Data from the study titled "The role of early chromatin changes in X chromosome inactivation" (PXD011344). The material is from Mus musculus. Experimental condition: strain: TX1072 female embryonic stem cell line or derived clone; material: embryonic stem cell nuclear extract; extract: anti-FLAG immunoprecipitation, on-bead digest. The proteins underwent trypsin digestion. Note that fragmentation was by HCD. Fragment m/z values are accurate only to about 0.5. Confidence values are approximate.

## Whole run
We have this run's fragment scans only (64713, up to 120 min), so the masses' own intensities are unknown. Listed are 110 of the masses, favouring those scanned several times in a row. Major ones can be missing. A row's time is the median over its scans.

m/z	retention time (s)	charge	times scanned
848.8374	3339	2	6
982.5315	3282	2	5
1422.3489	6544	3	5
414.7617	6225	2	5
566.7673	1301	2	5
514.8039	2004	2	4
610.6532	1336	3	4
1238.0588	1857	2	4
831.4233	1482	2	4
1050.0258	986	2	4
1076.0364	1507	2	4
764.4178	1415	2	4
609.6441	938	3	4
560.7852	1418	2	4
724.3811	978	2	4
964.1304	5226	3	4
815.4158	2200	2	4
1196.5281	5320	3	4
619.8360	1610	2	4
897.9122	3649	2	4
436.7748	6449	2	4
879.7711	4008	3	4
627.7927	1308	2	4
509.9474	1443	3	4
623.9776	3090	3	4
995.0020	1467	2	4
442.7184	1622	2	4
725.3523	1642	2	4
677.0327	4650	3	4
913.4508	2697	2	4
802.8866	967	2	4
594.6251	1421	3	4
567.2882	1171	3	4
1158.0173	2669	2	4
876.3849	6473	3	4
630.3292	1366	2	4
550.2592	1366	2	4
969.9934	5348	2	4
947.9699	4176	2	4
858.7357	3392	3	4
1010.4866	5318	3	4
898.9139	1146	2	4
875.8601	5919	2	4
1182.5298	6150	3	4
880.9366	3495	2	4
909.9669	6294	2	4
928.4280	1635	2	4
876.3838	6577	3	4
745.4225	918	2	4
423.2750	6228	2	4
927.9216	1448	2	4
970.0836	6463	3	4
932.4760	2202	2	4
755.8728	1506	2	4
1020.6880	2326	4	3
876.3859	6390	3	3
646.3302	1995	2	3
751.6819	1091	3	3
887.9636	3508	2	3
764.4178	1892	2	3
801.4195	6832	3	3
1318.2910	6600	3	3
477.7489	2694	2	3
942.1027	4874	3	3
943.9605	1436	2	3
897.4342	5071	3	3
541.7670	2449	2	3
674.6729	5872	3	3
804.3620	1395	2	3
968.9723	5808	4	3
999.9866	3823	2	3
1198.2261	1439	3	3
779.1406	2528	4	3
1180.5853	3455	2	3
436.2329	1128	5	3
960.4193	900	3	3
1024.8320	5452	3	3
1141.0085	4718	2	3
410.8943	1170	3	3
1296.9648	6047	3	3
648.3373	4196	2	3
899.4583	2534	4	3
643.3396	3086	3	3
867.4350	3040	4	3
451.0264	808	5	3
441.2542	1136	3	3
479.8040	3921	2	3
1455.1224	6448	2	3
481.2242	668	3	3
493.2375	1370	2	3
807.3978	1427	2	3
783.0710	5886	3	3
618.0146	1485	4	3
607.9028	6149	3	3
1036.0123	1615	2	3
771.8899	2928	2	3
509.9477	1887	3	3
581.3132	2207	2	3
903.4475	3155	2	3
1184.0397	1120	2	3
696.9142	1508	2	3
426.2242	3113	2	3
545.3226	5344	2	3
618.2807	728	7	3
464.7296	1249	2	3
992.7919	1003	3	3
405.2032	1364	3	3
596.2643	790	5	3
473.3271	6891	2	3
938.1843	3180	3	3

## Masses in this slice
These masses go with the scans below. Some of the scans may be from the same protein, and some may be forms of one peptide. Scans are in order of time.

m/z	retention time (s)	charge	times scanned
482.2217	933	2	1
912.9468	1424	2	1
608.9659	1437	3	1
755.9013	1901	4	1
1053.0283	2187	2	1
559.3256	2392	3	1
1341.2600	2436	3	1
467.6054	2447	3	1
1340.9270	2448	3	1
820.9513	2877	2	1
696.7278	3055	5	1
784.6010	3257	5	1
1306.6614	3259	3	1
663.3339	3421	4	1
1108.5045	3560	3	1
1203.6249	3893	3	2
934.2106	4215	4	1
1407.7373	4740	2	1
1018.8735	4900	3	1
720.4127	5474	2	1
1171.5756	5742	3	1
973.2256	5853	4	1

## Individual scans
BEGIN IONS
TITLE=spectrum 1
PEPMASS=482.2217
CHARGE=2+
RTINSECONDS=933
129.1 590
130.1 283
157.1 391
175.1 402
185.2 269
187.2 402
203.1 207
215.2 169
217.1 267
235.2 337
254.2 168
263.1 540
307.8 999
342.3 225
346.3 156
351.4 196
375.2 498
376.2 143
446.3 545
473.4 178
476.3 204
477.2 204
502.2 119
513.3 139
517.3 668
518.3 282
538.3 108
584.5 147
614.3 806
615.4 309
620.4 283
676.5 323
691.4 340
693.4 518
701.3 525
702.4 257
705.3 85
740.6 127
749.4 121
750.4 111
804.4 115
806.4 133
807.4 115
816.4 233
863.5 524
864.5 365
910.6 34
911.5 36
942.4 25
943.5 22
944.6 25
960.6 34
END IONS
Assignment: FDSPAAPCR (99%)
Source protein: Taperin (Tprn, A2AI08)
Interpreted peaks: 307.8 (y6^2+), 614.3 (y6), 517.3 (y5), 446.3 (y4), 263.1 (b2), 701.3 (y7), 375.2 (y3), 175.1 (y1), 157.1 (y1-H2O), 235.2 (a2), 615.4 (y6 iso1), 702.4 (y7 iso1), 816.4 (y8), 342.3 (y7-H2O^2+), 351.4 (y7^2+), 473.4 (parent-H2O^2+), 376.2 (y3 iso1)

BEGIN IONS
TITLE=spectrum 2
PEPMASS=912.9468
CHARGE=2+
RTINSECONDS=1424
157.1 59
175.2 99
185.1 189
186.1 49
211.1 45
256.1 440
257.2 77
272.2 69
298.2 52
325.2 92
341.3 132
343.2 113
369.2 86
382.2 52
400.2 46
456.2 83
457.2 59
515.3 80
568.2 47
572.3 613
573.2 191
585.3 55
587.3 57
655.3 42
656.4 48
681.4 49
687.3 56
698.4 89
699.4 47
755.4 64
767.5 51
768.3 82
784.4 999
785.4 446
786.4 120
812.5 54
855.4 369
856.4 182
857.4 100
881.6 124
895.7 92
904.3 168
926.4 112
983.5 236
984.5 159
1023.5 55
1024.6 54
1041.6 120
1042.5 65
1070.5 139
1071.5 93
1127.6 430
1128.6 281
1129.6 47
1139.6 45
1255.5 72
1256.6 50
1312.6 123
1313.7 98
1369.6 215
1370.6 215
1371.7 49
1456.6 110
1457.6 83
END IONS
Assignment: LAALSGGQGSGAAPDGPNER (99%)
Source protein: Taperin (Tprn, A2AI08)
Interpreted peaks: 784.4 (y7), 572.3 (y5), 785.4 (y7 iso1), 256.1 (b3), 1127.6 (y12), 855.4 (y8), 1128.6 (y12 iso1), 983.5 (y10), 1369.6 (y15), 1370.6 (y15 iso1), 573.2 (y5 iso1), 185.1 (b2), 904.3 (parent-H2O^2+), 984.5 (y10 iso1), 1070.5 (y11), 341.3 (a4), 881.6 (b11-H2O), 1312.6 (y14), 1041.6 (b13), 926.4 (y9), 1456.6 (y16), 175.2 (y1), 1313.7 (y14 iso1), 1071.5 (y11 iso1), 698.4 (b8), 369.2 (b4), 456.2 (b5), 1457.6 (y16 iso1), 515.3 (y4), 1255.5 (y13), 1042.5 (b13 iso1), 755.4 (b9), 687.3 (y6), 1023.5 (b13-H2O), 767.5 (y7-NH3), 1256.6 (y13 iso1), 681.4 (b8-NH3), 699.4 (b8 iso1), 400.2 (y3-H2O)

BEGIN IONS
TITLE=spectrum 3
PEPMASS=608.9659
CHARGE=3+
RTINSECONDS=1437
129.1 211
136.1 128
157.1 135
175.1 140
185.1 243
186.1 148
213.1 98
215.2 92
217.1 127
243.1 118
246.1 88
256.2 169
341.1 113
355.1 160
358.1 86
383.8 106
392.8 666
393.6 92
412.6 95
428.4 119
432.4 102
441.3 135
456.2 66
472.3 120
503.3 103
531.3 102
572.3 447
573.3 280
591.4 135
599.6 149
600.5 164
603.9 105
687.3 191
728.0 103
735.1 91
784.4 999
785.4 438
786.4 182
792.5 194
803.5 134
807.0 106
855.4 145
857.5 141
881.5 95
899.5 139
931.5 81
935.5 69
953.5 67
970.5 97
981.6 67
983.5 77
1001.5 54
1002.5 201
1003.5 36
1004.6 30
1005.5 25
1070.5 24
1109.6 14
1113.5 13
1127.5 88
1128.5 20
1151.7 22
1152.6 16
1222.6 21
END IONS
The same neutral mass as scan 2, at another charge and at about the same time. The peaks in common include scan 2's y1, y5, y6, y7, y8, y10, y11 and y12.
Assignment: LAALSGGQGSGAAPDGPNER (99%)
Source protein: Taperin (Tprn, A2AI08)
Interpreted peaks: 784.4 (y7), 392.8 (y7^2+), 572.3 (y5), 185.1 (b2), 687.3 (y6), 256.2 (b3), 855.4 (y8), 175.1 (y1), 899.5 (b11), 441.3 (b11-H2O^2+), 157.1 (y1-H2O or a2), 428.4 (y8^2+ or a5), 970.5 (b12), 881.5 (b11-H2O), 1127.5 (y12), 983.5 (y10), 953.5 (b12-NH3), 456.2 (b5), 1070.5 (y11), 1128.5 (y12 iso1)

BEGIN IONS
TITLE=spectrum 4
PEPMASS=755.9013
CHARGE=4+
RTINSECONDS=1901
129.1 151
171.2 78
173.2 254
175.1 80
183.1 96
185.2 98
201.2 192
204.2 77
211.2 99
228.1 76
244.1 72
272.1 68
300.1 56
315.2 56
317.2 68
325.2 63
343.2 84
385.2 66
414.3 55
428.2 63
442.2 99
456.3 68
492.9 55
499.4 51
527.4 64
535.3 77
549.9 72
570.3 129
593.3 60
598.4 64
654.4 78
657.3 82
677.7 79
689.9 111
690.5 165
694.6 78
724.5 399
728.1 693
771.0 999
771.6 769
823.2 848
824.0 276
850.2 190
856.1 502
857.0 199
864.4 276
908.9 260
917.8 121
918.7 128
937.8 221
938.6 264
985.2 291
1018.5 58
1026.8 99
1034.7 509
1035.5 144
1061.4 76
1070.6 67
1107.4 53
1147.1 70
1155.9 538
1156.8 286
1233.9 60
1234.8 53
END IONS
Assignment: LPSSAVGVPSQYHLHPARPGHTSELLNR (90%)
Source protein: Taperin (Tprn, A2AI08)
Interpreted peaks: 771.0 (y20^3+), 823.2 (y22^3+), 1155.9 (y20^2+), 856.1 (y23^3+), 724.5 (y13^2+), 908.9 (y16-H2O^2+ or y25^3+), 937.8 (y26^3+), 917.8 (y16^2+), 211.2 (b2), 1026.8 (b20^2+), 183.1 (a2), 175.1 (y1), 456.3 (b5), 272.1 (y2-NH3), 527.4 (a6), 1233.9 (y22^2+)

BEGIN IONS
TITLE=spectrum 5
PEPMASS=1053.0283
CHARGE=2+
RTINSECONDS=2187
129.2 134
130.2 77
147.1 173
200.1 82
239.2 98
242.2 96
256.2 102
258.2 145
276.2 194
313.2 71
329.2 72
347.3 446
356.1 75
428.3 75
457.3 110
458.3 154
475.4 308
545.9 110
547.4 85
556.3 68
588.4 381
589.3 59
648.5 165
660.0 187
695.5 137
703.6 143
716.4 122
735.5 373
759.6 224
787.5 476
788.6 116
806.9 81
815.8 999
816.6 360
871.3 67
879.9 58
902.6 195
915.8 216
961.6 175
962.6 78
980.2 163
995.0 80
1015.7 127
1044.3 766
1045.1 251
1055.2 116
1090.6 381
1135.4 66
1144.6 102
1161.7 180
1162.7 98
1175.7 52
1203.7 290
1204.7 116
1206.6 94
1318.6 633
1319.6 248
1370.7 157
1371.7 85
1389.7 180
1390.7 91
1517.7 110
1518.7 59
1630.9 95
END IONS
Assignment: VRQYTSPEEIDAQLQAEK (99%)
Source protein: 28 kDa heat- and acid-stable phosphoprotein (Pdap1, Q3UHX2)
Interpreted peaks: 1044.3 (parent-H2O^2+), 1318.6 (b11), 787.5 (y7), 347.3 (y3), 588.4 (y5), 1090.6 (b9), 735.5 (b6), 475.4 (y4), 1203.7 (b10), 1319.6 (b11 iso1), 759.6 (b13^2+), 915.8 (b16^2+), 902.6 (y8), 276.2 (y2), 660.0 (b11^2+), 1389.7 (b12), 961.6 (b8), 147.1 (y1), 648.5 (b5), 980.2 (b17^2+), 1370.7 (y12), 458.3 (y4-NH3), 258.2 (y2-H2O), 695.5 (b12^2+), 129.2 (y1-H2O), 1015.7 (y9), 716.4 (y6), 788.6 (y7 iso1), 1204.7 (b10 iso1), 1517.7 (b13), 457.3 (y4-H2O), 545.9 (b9^2+), 256.2 (b2), 1144.6 (y10), 239.2 (b2-NH3), 1630.9 (b14), 1390.7 (b12 iso1), 547.4 (b4), 962.6 (b8 iso1), 329.2 (y3-H2O), 589.3 (y5 iso1), 1518.7 (b13 iso1), 879.9 (b15^2+), 1175.7 (a10)

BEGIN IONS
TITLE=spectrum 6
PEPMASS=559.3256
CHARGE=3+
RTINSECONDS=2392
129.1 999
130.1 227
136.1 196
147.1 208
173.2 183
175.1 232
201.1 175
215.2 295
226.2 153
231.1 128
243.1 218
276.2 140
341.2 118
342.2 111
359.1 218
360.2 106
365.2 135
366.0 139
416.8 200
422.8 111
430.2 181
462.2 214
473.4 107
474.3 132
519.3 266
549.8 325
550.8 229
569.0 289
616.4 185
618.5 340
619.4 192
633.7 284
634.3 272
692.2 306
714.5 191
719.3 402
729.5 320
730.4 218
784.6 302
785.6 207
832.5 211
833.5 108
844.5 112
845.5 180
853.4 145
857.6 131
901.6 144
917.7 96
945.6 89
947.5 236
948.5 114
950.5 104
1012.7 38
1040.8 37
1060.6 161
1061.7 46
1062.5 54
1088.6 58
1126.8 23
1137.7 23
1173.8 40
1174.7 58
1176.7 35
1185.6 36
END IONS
Assignment: FKQVILDLTVEKDK (99%)
Source protein: Protein BEX4 (Bex4, Q9CWT2)
Interpreted peaks: 129.1 (y1-H2O), 719.3 (y6), 618.5 (y5), 729.5 (b6), 519.3 (y4), 947.5 (y8), 832.5 (y7), 147.1 (y1), 416.8 (y7^2+), 616.4 (b5), 1060.6 (y9), 276.2 (b2), 365.2 (b6^2+), 474.3 (y8^2+), 948.5 (y8 iso1), 844.5 (b7), 422.8 (b7^2+), 833.5 (y7 iso1), 1061.7 (y9 iso1), 1173.8 (y10)

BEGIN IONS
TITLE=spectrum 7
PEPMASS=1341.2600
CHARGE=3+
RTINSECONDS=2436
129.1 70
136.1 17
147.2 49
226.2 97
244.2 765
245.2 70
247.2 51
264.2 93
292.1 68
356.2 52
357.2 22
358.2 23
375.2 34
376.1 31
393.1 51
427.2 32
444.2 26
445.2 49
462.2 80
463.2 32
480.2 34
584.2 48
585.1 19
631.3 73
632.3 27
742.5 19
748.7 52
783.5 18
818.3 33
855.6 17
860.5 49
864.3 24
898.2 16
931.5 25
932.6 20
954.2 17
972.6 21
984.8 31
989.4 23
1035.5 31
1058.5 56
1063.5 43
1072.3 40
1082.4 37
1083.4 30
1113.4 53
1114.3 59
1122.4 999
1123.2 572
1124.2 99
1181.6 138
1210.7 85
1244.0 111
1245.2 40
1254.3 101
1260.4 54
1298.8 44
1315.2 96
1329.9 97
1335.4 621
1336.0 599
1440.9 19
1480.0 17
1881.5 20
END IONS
Assignment: QYTSPEEIDAQLQAEKQKAN[+0.9840]EEDEQEEGGDGASGDPK (25%); else QYTSPEEIDAQLQAEKQKANEEDEQEEGGDGASGDPK isolated at M+1 (20%); else QYTSPEEIDAQLQAEKQKANEEDEQ[+0.9840]EEGGDGASGDPK (20%); else QYTSPEEIDAQ[+0.9840]LQAEKQKANEEDEQEEGGDGASGDPK (10%)
Source protein: 28 kDa heat- and acid-stable phosphoprotein (Pdap1, Q3UHX2), if the peptide is right
Interpreted peaks for the first candidate: 244.2 (y2), 1335.4 (parent-H2O^3+), 1181.6 (y33^3+), 1254.3 (b35-H2O^3+), 226.2 (y2-H2O), 1315.2 (b23-H2O^2+ or y25-H2O^2+), 264.2 (a2), 1210.7 (y34^3+), 462.2 (b4-H2O), 631.3 (y7), 129.1 (y1-H2O), 292.1 (b2), 393.1 (b3), 860.5 (y10), 147.2 (y1), 1298.8 (y36^3+), 1063.5 (b9), 375.2 (b3-H2O), 480.2 (b4), 818.3 (b7-NH3), 632.3 (y7 iso1), 931.5 (b8-NH3), 989.4 (y11), 136.1 (Y immonium)

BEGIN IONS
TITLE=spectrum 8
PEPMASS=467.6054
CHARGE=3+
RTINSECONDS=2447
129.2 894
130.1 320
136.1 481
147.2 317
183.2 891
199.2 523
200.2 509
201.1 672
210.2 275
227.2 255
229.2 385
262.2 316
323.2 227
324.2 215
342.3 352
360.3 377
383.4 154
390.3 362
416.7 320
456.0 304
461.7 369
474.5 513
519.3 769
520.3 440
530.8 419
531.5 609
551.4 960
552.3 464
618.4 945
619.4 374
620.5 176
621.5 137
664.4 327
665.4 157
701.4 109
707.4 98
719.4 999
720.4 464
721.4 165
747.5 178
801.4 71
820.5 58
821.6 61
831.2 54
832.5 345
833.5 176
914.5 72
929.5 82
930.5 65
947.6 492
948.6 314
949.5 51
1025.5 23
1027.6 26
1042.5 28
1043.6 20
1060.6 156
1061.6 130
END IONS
Compared with scan 6, this peptide measures about 275.16 Da lighter. Recurring here: that scan's y4, y5, y6, y7, y7^2+, y8, y8^2+ and y9.
Assignment: QVILDLTVEKDK (99%)
Source protein: Protein BEX4 (Bex4, Q9CWT2)
Interpreted peaks: 719.4 (y6), 551.4 (b5-H2O), 618.4 (y5), 519.3 (y4), 474.5 (y8^2+), 947.6 (y8), 720.4 (y6 iso1), 552.3 (b5-H2O iso1), 530.8 (y9^2+), 360.3 (y6^2+), 619.4 (y5 iso1), 461.7 (parent-H2O^3+), 390.3 (y3), 832.5 (y7), 416.7 (y7^2+), 147.2 (y1), 262.2 (y2), 948.6 (y8 iso1), 210.2 (b2-H2O), 323.2 (b3-H2O), 833.5 (y7 iso1), 1060.6 (y9), 383.4 (b7-H2O^2+), 1061.6 (y9 iso1), 701.4 (y6-H2O), 929.5 (y8-H2O), 1042.5 (y9-H2O), 1043.6 (y9-H2O iso1)

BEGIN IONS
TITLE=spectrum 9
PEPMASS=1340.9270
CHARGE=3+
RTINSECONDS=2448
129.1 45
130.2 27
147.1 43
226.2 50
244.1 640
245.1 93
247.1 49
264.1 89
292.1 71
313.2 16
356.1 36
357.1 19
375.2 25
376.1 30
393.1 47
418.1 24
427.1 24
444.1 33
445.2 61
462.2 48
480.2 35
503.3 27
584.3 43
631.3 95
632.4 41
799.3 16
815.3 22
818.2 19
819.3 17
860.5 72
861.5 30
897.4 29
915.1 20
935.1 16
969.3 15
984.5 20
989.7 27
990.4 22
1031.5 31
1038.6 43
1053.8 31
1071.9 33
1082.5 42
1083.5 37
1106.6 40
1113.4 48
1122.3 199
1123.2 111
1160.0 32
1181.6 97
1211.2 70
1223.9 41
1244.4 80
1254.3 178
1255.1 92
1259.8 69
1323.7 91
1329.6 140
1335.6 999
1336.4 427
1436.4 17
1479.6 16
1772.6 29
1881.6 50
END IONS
Assignment: QYTSPEEIDAQLQAEKQKANEEDEQEEGGDGASGDPK (90%)
Source protein: 28 kDa heat- and acid-stable phosphoprotein (Pdap1, Q3UHX2)
Interpreted peaks: 244.1 (y2), 1254.3 (b35-NH3^3+ or b35-H2O^3+), 1181.6 (y33^3+), 631.3 (y7), 1323.7 (y25^2+ or b23^2+), 264.1 (a2), 1244.4 (b11-H2O), 292.1 (b2), 226.2 (y2-H2O), 462.2 (b4-H2O), 393.1 (b3), 129.1 (y1-H2O), 147.1 (y1), 1223.9 (y23^2+), 632.4 (y7 iso1), 480.2 (b4), 1031.5 (y20^2+), 376.1 (b3-NH3), 503.3 (y5), 375.2 (b3-H2O), 418.1 (b7^2+)

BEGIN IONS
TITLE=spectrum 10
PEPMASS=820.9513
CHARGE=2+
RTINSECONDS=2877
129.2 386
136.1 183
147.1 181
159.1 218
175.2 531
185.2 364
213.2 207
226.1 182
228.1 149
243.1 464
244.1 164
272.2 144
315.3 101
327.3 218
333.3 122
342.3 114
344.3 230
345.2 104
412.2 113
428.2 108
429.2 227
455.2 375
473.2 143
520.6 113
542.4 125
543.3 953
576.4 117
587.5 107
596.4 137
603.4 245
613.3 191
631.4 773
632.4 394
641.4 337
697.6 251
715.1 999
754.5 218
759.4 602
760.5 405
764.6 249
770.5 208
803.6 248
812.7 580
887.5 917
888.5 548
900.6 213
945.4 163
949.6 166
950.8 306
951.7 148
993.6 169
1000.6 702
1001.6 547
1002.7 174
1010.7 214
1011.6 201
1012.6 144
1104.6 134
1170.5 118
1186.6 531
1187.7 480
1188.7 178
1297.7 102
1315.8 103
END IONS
Assignment: LVNQWIKQPLMDR (99%)
Source protein: DNA mismatch repair protein Msh2 (Msh2, P43247)
Interpreted peaks: 715.1 (y11^2+), 887.5 (y7), 631.4 (y5), 1000.6 (y8), 759.4 (y6), 888.5 (y7 iso1), 1001.6 (y8 iso1), 175.2 (y1), 1186.6 (y9), 1187.7 (y9 iso1), 632.4 (y5 iso1), 455.2 (b4), 185.2 (a2), 641.4 (b5), 764.6 (y12^2+), 754.5 (b6), 327.3 (b3), 159.1 (W immonium), 1010.7 (b8), 213.2 (b2), 613.3 (y5-H2O or a5), 993.6 (b8-NH3), 272.2 (y2-H2O), 1297.7 (y10-NH3)

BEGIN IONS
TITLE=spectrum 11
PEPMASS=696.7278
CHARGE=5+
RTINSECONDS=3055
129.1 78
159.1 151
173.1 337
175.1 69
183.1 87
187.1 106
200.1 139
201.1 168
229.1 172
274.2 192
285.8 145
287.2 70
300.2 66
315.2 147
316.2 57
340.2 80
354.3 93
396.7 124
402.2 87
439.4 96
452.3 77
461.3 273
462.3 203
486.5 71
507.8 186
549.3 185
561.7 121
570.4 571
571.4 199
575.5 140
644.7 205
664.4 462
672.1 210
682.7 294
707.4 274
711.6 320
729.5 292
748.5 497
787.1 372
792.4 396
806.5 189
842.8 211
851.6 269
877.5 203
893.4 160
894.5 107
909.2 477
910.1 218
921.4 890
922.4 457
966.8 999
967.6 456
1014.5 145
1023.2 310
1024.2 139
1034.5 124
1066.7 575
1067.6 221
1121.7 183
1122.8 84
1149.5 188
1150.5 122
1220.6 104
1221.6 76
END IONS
Assignment: RGTFSDQELDAQSLDDEDDSLQHAVHPALNR (99%)
Source protein: SLAIN motif-containing protein 2 (Slain2, Q8CI08)
Interpreted peaks: 966.8 (y17^2+), 921.4 (b8), 1066.7 (y19^2+), 570.4 (y5), 909.2 (y16^2+), 664.4 (b6), 922.4 (b8 iso1), 792.4 (b7), 787.1 (y14^2+), 711.6 (y19^3+), 1023.2 (y18^2+), 682.7 (y18^3+), 729.5 (y13^2+), 707.4 (y6), 461.3 (b8^2+), 851.6 (y15^2+), 672.1 (y12^2+), 644.7 (y17^3+), 877.5 (y8), 571.4 (y5 iso1), 806.5 (y7), 1149.5 (b10), 507.8 (y9^2+), 549.3 (b5), 893.4 (a8), 315.2 (b3), 285.8 (y5^2+), 575.5 (b10^2+), 396.7 (b7^2+), 1034.5 (b9), 1150.5 (b10 iso1), 1220.6 (b11), 439.4 (y8^2+), 354.3 (y6^2+), 402.2 (y3), 129.1 (a1), 452.3 (b8-H2O^2+), 1221.6 (b11 iso1), 287.2 (a3), 175.1 (y1)

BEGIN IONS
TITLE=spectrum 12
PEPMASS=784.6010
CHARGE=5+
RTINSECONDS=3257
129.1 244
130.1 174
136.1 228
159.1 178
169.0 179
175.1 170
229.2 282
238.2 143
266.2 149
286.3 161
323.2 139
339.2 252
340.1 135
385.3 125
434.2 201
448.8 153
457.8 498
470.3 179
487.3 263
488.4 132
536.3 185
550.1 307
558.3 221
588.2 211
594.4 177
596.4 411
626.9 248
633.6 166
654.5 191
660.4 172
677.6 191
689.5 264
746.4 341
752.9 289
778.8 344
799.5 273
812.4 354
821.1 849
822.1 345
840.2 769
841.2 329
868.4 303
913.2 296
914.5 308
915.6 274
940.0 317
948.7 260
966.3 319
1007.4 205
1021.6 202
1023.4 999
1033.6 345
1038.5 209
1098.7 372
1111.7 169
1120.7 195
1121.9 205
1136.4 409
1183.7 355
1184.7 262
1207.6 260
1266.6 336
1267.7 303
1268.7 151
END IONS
Assignment: VESKEPSLHPPPSPGTPSATSVGPPAFPAPSPASATPSQR isolated at M+1 (90%)
Source protein: Taperin (Tprn, A2AI08)
Interpreted peaks: 821.1 (b16^2+), 840.2 (y17^2+), 457.8 (y9^2+), 1098.7 (y11), 812.4 (b25^3+), 1033.6 (b21-H2O^2+), 746.4 (y7), 1266.6 (y13), 914.5 (y9), 550.1 (y11^2+), 868.4 (y18^2+), 1267.7 (y13 iso1), 913.2 (b18^2+), 229.2 (b2), 799.5 (y8-H2O), 487.3 (y4), 948.7 (b19^2+), 588.2 (y5), 1007.4 (b9), 1120.7 (b23^2+), 470.3 (y4-NH3), 175.1 (y1), 1111.7 (b23-H2O^2+)

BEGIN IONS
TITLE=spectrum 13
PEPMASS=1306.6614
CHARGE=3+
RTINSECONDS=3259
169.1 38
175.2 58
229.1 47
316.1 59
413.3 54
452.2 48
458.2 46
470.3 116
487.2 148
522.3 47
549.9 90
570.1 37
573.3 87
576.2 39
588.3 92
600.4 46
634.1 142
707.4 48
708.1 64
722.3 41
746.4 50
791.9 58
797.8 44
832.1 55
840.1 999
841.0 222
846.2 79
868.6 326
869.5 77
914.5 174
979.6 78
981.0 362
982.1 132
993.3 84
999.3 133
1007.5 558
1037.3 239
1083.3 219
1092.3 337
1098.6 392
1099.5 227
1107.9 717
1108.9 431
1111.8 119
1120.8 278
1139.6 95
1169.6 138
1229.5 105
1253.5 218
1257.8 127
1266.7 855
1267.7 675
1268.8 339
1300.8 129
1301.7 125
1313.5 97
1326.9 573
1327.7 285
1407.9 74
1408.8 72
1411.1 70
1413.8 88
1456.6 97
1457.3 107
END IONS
Assignment: VESKEPSLHPPPSPGTPSATSVGPPAFPAPSPASATPSQR (99%)
Source protein: Taperin (Tprn, A2AI08)
Interpreted peaks: 840.1 (y17^2+), 1266.7 (y13), 1267.7 (y13 iso1), 1326.9 (b27^2+), 1007.5 (b9), 1098.6 (y11), 1092.3 (b22^2+), 868.6 (y18^2+), 1120.8 (b23^2+), 1099.5 (y11 iso1), 1253.5 (b26^2+), 914.5 (y9), 487.2 (y4), 634.1 (y13^2+), 1169.6 (y12), 999.3 (b20^2+), 1300.8 (parent-H2O^3+), 1111.8 (b23-H2O^2+), 470.3 (y4-NH3), 1456.6 (y31^2+), 1139.6 (y24^2+), 588.3 (y5), 549.9 (y11^2+), 1413.8 (y14), 573.3 (b5), 979.6 (a9), 1407.9 (y30^2+), 316.1 (b3), 791.9 (y16^2+), 175.2 (y1), 746.4 (y7), 707.4 (y14^2+), 229.1 (b2)

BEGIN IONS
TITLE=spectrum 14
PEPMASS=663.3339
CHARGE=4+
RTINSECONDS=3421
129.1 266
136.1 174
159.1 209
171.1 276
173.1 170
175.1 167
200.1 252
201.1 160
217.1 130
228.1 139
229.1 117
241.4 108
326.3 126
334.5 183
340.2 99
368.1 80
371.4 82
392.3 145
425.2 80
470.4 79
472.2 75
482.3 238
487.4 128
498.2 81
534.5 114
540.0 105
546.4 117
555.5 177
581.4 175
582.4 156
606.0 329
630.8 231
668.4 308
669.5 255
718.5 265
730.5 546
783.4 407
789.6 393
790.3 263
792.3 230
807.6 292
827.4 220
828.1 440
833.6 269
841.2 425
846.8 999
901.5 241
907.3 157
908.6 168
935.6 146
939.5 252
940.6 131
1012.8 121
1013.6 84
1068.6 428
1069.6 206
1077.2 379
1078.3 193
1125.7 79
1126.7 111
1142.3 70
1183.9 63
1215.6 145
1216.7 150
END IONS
Assignment: IGNGGVEEIKGHPFFEGVDWGHIR (99%)
Source protein: Serine/threonine-protein kinase 38-like (Stk38l, Q7TSE6)
Interpreted peaks: 846.8 (y23^3+), 730.5 (y12^2+), 1068.6 (y9), 783.4 (y6), 789.6 (y21^3+), 1077.2 (y18^2+), 668.4 (y5), 171.1 (b2), 718.5 (b14^2+ or y18^3+), 939.5 (y8), 482.3 (y4), 827.4 (y14^2+), 159.1 (W immonium), 1069.6 (y9 iso1), 175.1 (y1), 1215.6 (y10), 940.6 (y8 iso1), 487.4 (y12^3+), 1012.8 (y17^2+), 1126.7 (y19^2+), 498.2 (b6), 425.2 (y3), 1183.9 (y21^2+)

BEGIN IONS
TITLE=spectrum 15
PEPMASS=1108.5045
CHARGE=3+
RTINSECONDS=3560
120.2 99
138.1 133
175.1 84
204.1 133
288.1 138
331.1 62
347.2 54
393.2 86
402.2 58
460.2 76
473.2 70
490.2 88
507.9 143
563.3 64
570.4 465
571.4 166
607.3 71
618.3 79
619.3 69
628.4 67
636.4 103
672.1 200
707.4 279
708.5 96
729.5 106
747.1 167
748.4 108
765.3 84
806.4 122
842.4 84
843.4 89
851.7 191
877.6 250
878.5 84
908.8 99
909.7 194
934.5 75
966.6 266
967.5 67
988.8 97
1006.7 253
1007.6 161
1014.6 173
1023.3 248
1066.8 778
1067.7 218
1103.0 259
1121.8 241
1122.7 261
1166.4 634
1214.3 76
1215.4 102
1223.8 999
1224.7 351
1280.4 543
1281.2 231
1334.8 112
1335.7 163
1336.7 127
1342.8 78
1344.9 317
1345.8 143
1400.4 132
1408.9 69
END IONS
Against scan 11, the neutral mass is about 156.11 Da lighter. The peaks in common include that scan's y9^2+, y12^2+, y13^2+, y15^2+, y16^2+, y17^2+, y18^2+ and y19^2+. Shifted by that mass: that scan's b5 to 393.2 (b4 here), b7 to 636.4 (b6 here), b8 to 765.3 (b7 here).
Assignment: GTFSDQELDAQSLDDEDDSLQHAVHPALNR (99%)
Source protein: SLAIN motif-containing protein 2 (Slain2, Q8CI08)
Interpreted peaks: 1223.8 (y22^2+), 1066.8 (y19^2+), 1166.4 (y21^2+), 1280.4 (y23^2+), 570.4 (y5), 1344.9 (y24^2+), 707.4 (y6), 966.6 (y17^2+), 877.6 (y8), 1023.3 (y18^2+), 672.1 (y12^2+), 851.7 (y15^2+), 1014.6 (y9), 571.4 (y5 iso1), 1335.7 (y24-H2O^2+), 507.9 (y9^2+), 288.1 (b3-H2O), 806.4 (y7), 748.4 (b7-NH3 or y20-H2O^3+), 729.5 (y13^2+), 636.4 (b6), 908.8 (y16^2+), 120.2 (F immonium), 708.5 (y6 iso1), 490.2 (b5-H2O), 393.2 (b4), 175.1 (y1), 765.3 (b7), 618.3 (b6-H2O), 1342.8 (y12), 473.2 (y4), 1408.9 (y25^2+), 628.4 (y11^2+), 402.2 (y3)

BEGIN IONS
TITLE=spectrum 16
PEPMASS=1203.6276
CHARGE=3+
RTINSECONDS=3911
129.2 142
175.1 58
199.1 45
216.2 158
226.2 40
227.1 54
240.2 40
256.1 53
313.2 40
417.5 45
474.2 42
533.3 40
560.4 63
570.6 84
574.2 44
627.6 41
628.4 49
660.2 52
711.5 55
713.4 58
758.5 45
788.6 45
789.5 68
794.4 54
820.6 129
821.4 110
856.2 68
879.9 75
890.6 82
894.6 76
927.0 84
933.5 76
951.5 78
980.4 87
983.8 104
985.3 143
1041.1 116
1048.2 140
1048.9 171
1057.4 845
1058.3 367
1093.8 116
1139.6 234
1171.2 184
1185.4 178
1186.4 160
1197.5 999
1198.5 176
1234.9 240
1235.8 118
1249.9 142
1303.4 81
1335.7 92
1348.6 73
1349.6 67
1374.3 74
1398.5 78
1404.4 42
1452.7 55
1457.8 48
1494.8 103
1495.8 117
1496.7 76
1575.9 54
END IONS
Assignment: no reliable match

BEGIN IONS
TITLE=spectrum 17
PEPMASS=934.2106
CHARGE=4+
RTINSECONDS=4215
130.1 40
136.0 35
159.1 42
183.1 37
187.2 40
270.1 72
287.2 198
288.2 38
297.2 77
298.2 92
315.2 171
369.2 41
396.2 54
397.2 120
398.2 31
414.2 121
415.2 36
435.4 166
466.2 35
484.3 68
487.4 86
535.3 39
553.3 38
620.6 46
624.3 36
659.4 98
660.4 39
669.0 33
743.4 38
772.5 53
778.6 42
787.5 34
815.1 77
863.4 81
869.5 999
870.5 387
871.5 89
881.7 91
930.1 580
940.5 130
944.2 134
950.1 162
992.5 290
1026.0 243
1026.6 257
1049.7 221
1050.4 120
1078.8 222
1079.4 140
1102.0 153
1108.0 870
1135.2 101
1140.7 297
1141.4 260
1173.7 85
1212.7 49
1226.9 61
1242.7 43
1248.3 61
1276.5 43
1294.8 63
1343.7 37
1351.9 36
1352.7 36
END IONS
Assignment: QWVSSATSANDSFEIRPSSKPDMETIPIGDLQAR (90%)
Source protein: Taperin (Tprn, A2AI08)
Interpreted peaks: 869.5 (y8), 1108.0 (y31^3+), 870.5 (y8 iso1), 1140.7 (y32^3+), 992.5 (y27^3+), 1078.8 (y30^3+), 1049.7 (y29^3+), 287.2 (a2), 315.2 (b2), 435.4 (y8^2+), 414.2 (b3), 397.2 (b3-NH3), 659.4 (y6), 298.2 (b2-NH3), 881.7 (b16-H2O^2+), 487.4 (y4), 863.4 (y23^3+), 297.2 (b2-H2O), 484.3 (b4-NH3), 396.2 (b3-H2O), 772.5 (y7), 1212.7 (y11), 778.6 (y14^2+), 159.1 (W immonium), 660.4 (y6 iso1), 743.4 (b7-NH3), 1343.7 (y12), 415.2 (b3 iso1), 1351.9 (y24^2+), 398.2 (b3-NH3 iso1)

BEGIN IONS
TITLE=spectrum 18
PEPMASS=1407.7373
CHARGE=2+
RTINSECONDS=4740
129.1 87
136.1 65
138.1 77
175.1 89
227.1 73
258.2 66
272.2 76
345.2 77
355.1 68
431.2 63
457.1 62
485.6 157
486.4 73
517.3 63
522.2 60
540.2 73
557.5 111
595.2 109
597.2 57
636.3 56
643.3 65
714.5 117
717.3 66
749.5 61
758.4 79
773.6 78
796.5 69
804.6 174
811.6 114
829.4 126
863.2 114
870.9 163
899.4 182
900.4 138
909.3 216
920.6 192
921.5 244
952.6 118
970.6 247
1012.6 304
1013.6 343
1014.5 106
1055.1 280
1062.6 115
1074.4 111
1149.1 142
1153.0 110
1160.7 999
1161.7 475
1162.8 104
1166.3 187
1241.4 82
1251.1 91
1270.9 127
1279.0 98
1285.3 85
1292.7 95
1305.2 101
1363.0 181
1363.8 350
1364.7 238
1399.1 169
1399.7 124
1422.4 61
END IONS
Assignment: KGEQ[+0.9840]INSAALPEMENQVAVSSLSAVIK (25%); else KGEQINSAALPEMENQVAVSSLSAVIK isolated at M+1 (5%)
Source protein: DNA mismatch repair protein Msh2 (Msh2, P43247), if the peptide is right
Interpreted peaks for the first candidate: 1013.6 (b10), 804.6 (y8), 1399.1 (parent-H2O^2+), 829.4 (b8), 811.6 (b8-H2O), 557.5 (b5), 1014.5 (b10 iso1), 129.1 (y1-H2O), 758.4 (b7), 540.2 (b5-NH3), 717.3 (y7), 643.3 (a6), 517.3 (y5)

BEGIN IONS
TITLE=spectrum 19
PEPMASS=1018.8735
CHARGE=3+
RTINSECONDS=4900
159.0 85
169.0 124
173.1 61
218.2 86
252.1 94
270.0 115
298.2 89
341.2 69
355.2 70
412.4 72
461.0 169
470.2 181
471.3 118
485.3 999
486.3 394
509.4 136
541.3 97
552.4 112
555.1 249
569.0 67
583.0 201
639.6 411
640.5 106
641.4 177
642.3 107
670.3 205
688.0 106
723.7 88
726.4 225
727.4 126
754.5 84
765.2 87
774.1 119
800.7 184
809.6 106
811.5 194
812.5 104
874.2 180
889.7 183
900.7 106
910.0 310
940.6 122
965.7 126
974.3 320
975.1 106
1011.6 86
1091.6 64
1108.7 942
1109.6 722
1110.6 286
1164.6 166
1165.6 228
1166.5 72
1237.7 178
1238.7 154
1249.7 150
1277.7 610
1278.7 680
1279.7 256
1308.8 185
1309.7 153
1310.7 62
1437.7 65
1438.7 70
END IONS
Assignment: WQRPASPPPFLPATAEAEPAEGLGVPGLAK (99%)
Source protein: Taperin (Tprn, A2AI08)
Interpreted peaks: 485.3 (y5), 1108.7 (y12), 1109.6 (y12 iso1), 1277.7 (b11), 639.6 (b11^2+), 486.3 (y5 iso1), 974.3 (b18^2+), 555.1 (y12^2+), 726.4 (b6), 583.0 (b10^2+), 811.5 (y9), 1308.8 (y14), 800.7 (b15-H2O^2+), 889.7 (y19^2+), 874.2 (b16^2+), 1237.7 (y13), 641.4 (y7), 461.0 (b8^2+), 1164.6 (b10), 1238.7 (y13 iso1), 1309.7 (y14 iso1), 1249.7 (a11), 509.4 (b9^2+), 727.4 (b6 iso1), 940.6 (y10), 774.1 (b14^2+), 809.6 (b15^2+), 688.0 (b12^2+), 900.7 (b17-H2O^2+), 812.5 (y9 iso1), 298.2 (b2-NH3), 723.7 (b13^2+), 1011.6 (y11), 218.2 (y2), 159.0 (W immonium), 754.5 (y8), 412.4 (b7^2+), 1438.7 (y15 iso1), 1437.7 (y15), 1091.6 (y12-NH3)

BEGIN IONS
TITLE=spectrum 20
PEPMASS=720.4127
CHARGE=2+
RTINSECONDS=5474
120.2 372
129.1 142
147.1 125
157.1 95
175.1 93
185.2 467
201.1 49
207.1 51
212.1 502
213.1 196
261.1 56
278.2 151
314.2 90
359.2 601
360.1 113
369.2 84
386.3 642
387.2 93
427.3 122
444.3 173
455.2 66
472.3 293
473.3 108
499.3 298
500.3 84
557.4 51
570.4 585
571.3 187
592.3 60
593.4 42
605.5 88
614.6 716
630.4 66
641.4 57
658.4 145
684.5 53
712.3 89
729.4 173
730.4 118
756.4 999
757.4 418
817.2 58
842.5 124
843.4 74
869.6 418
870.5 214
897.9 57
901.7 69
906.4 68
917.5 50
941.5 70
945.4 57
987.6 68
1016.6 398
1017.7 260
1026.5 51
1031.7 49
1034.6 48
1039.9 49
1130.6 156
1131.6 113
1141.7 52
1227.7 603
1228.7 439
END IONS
Assignment: LVPNFLWAIPNR (99%)
Source protein: Protein BEX4 (Bex4, Q9CWT2)
Interpreted peaks: 756.4 (y6), 614.6 (y10^2+), 386.3 (y3), 1227.7 (y10), 570.4 (y5), 185.2 (a2), 1228.7 (y10 iso1), 869.6 (y7), 757.4 (y6 iso1), 1016.6 (y8), 120.2 (F immonium), 499.3 (y4), 1017.7 (y8 iso1), 571.3 (b5), 1130.6 (y9), 842.5 (a7), 1131.6 (y9 iso1), 157.1 (y1-H2O), 387.2 (y3 iso1), 175.1 (y1), 500.3 (y4 iso1), 369.2 (y3-NH3), 941.5 (b8), 684.5 (b6)

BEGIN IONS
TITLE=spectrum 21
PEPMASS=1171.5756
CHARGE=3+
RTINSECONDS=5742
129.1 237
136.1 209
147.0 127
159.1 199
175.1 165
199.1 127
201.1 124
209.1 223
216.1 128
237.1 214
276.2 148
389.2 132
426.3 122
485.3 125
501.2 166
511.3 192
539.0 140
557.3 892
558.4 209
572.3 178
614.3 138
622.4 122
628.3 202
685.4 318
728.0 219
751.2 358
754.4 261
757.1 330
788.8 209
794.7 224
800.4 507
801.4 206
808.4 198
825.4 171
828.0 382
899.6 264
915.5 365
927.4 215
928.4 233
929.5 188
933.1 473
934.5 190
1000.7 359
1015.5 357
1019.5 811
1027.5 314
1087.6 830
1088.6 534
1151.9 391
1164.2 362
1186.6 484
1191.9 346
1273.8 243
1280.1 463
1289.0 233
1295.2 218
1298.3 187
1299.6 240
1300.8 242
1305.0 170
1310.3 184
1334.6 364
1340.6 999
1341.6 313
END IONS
Assignment: [-17.0265]-QFEEPKGEVGWASQSQGLGSQLVSTVDGAPALEK (90%)
Source protein: Taperin (Tprn, A2AI08)
Interpreted peaks: 557.3 (y5), 1087.6 (y11), 1088.6 (y11 iso1), 800.4 (y8), 1186.6 (y12), 1164.2 (b22^2+), 1000.7 (y10), 685.4 (y7), 1027.5 (b9), 899.6 (y9), 129.1 (y1-H2O), 928.4 (b8), 558.4 (y5 iso1), 801.4 (y8 iso1), 628.3 (y6), 159.1 (W immonium), 276.2 (y2), 614.3 (b5), 389.2 (y3), 147.0 (y1)

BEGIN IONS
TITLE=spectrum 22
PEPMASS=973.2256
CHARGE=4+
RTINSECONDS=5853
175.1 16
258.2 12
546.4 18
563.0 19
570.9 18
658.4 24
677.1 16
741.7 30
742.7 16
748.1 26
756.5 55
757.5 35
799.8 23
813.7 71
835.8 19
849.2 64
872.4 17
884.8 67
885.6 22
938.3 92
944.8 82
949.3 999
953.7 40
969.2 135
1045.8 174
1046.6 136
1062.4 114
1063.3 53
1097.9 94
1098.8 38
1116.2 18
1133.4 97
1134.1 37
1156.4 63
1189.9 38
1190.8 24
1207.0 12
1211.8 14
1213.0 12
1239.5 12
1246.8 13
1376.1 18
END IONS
Assignment: RTS[+79.9663]SEDLRDATSLLAAGEGGLLDEVEPLRPDELER (40%); else RTSS[+79.9663]EDLRDATSLLAAGEGGLLDEVEPLRPDELER (35%)
Source protein: SLAIN motif-containing protein 2 (Slain2, Q8CI08), if the peptide is right
Interpreted peaks for the first candidate: 1045.8 (y29^3+), 969.2 (y17^2+), 1062.4 (y19^2+), 1133.4 (y21^2+), 1097.9 (y20^2+), 813.7 (b14^2+), 884.8 (b16^2+), 849.2 (b15^2+), 1156.4 (b23-H3PO4^2+), 1189.9 (y22^2+), 741.7 (y12^2+), 658.4 (b6-H3PO4), 799.8 (b15-H3PO4^2+), 175.1 (y1), 258.2 (b2)

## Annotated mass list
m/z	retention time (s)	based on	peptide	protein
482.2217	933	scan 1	FDSPAAPCR	Tprn
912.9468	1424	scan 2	LAALSGGQGSGAAPDGPNER	Tprn
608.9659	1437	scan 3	LAALSGGQGSGAAPDGPNER	Tprn
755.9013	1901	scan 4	LPSSAVGVPSQYHLHPARPGHTSELLNR	Tprn
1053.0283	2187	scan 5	VRQYTSPEEIDAQLQAEK	Pdap1
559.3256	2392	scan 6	FKQVILDLTVEKDK	Bex4
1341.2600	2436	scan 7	QYTSPEEIDAQLQAEKQKAN[+0.9840]EEDEQEEGGDGASGDPK (only a guess)	Pdap1, if the peptide is right
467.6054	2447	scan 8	QVILDLTVEKDK	Bex4
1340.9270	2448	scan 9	QYTSPEEIDAQLQAEKQKANEEDEQEEGGDGASGDPK	Pdap1
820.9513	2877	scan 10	LVNQWIKQPLMDR	Msh2
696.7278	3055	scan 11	RGTFSDQELDAQSLDDEDDSLQHAVHPALNR	Slain2
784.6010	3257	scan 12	VESKEPSLHPPPSPGTPSATSVGPPAFPAPSPASATPSQR isolated at M+1	Tprn
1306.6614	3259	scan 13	VESKEPSLHPPPSPGTPSATSVGPPAFPAPSPASATPSQR	Tprn
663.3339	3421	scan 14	IGNGGVEEIKGHPFFEGVDWGHIR	Stk38l
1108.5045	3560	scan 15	GTFSDQELDAQSLDDEDDSLQHAVHPALNR	Slain2
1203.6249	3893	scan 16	no label	-
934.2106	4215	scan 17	QWVSSATSANDSFEIRPSSKPDMETIPIGDLQAR	Tprn
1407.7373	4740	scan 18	KGEQ[+0.9840]INSAALPEMENQVAVSSLSAVIK (only a guess)	Msh2, if the peptide is right
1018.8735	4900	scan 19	WQRPASPPPFLPATAEAEPAEGLGVPGLAK	Tprn
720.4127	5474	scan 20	LVPNFLWAIPNR	Bex4
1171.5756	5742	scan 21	[-17.0265]-QFEEPKGEVGWASQSQGLGSQLVSTVDGAPALEK	Tprn
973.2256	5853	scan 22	RTS[+79.9663]SEDLRDATSLLAAGEGGLLDEVEPLRPDELER (only a guess)	Slain2, if the peptide is right

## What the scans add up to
- Scans 1, 2, 3, 4, 12, 13, 17, 19 and 21: 7 peptides of Taperin (Tprn, A2AI08). These scans cover residues 30-49, 141-149, 285-358, 389-422, 452-481 and 511-538 of its 749 residues.
- Scans 5 and 9: 2 peptides of 28 kDa heat- and acid-stable phosphoprotein (Pdap1, Q3UHX2). These scans cover residues 14-52 of its 181 residues. Scan 7 may belong here too.
- Scans 6, 8 and 20: 3 peptides of Protein BEX4 (Bex4, Q9CWT2). These scans cover residues 5-18 and 56-67 of its 118 residues.
- Scans 11 and 15: 2 peptides of SLAIN motif-containing protein 2 (Slain2, Q8CI08). These scans cover residues 312-342 of its 581 residues. Scan 22 may belong here too.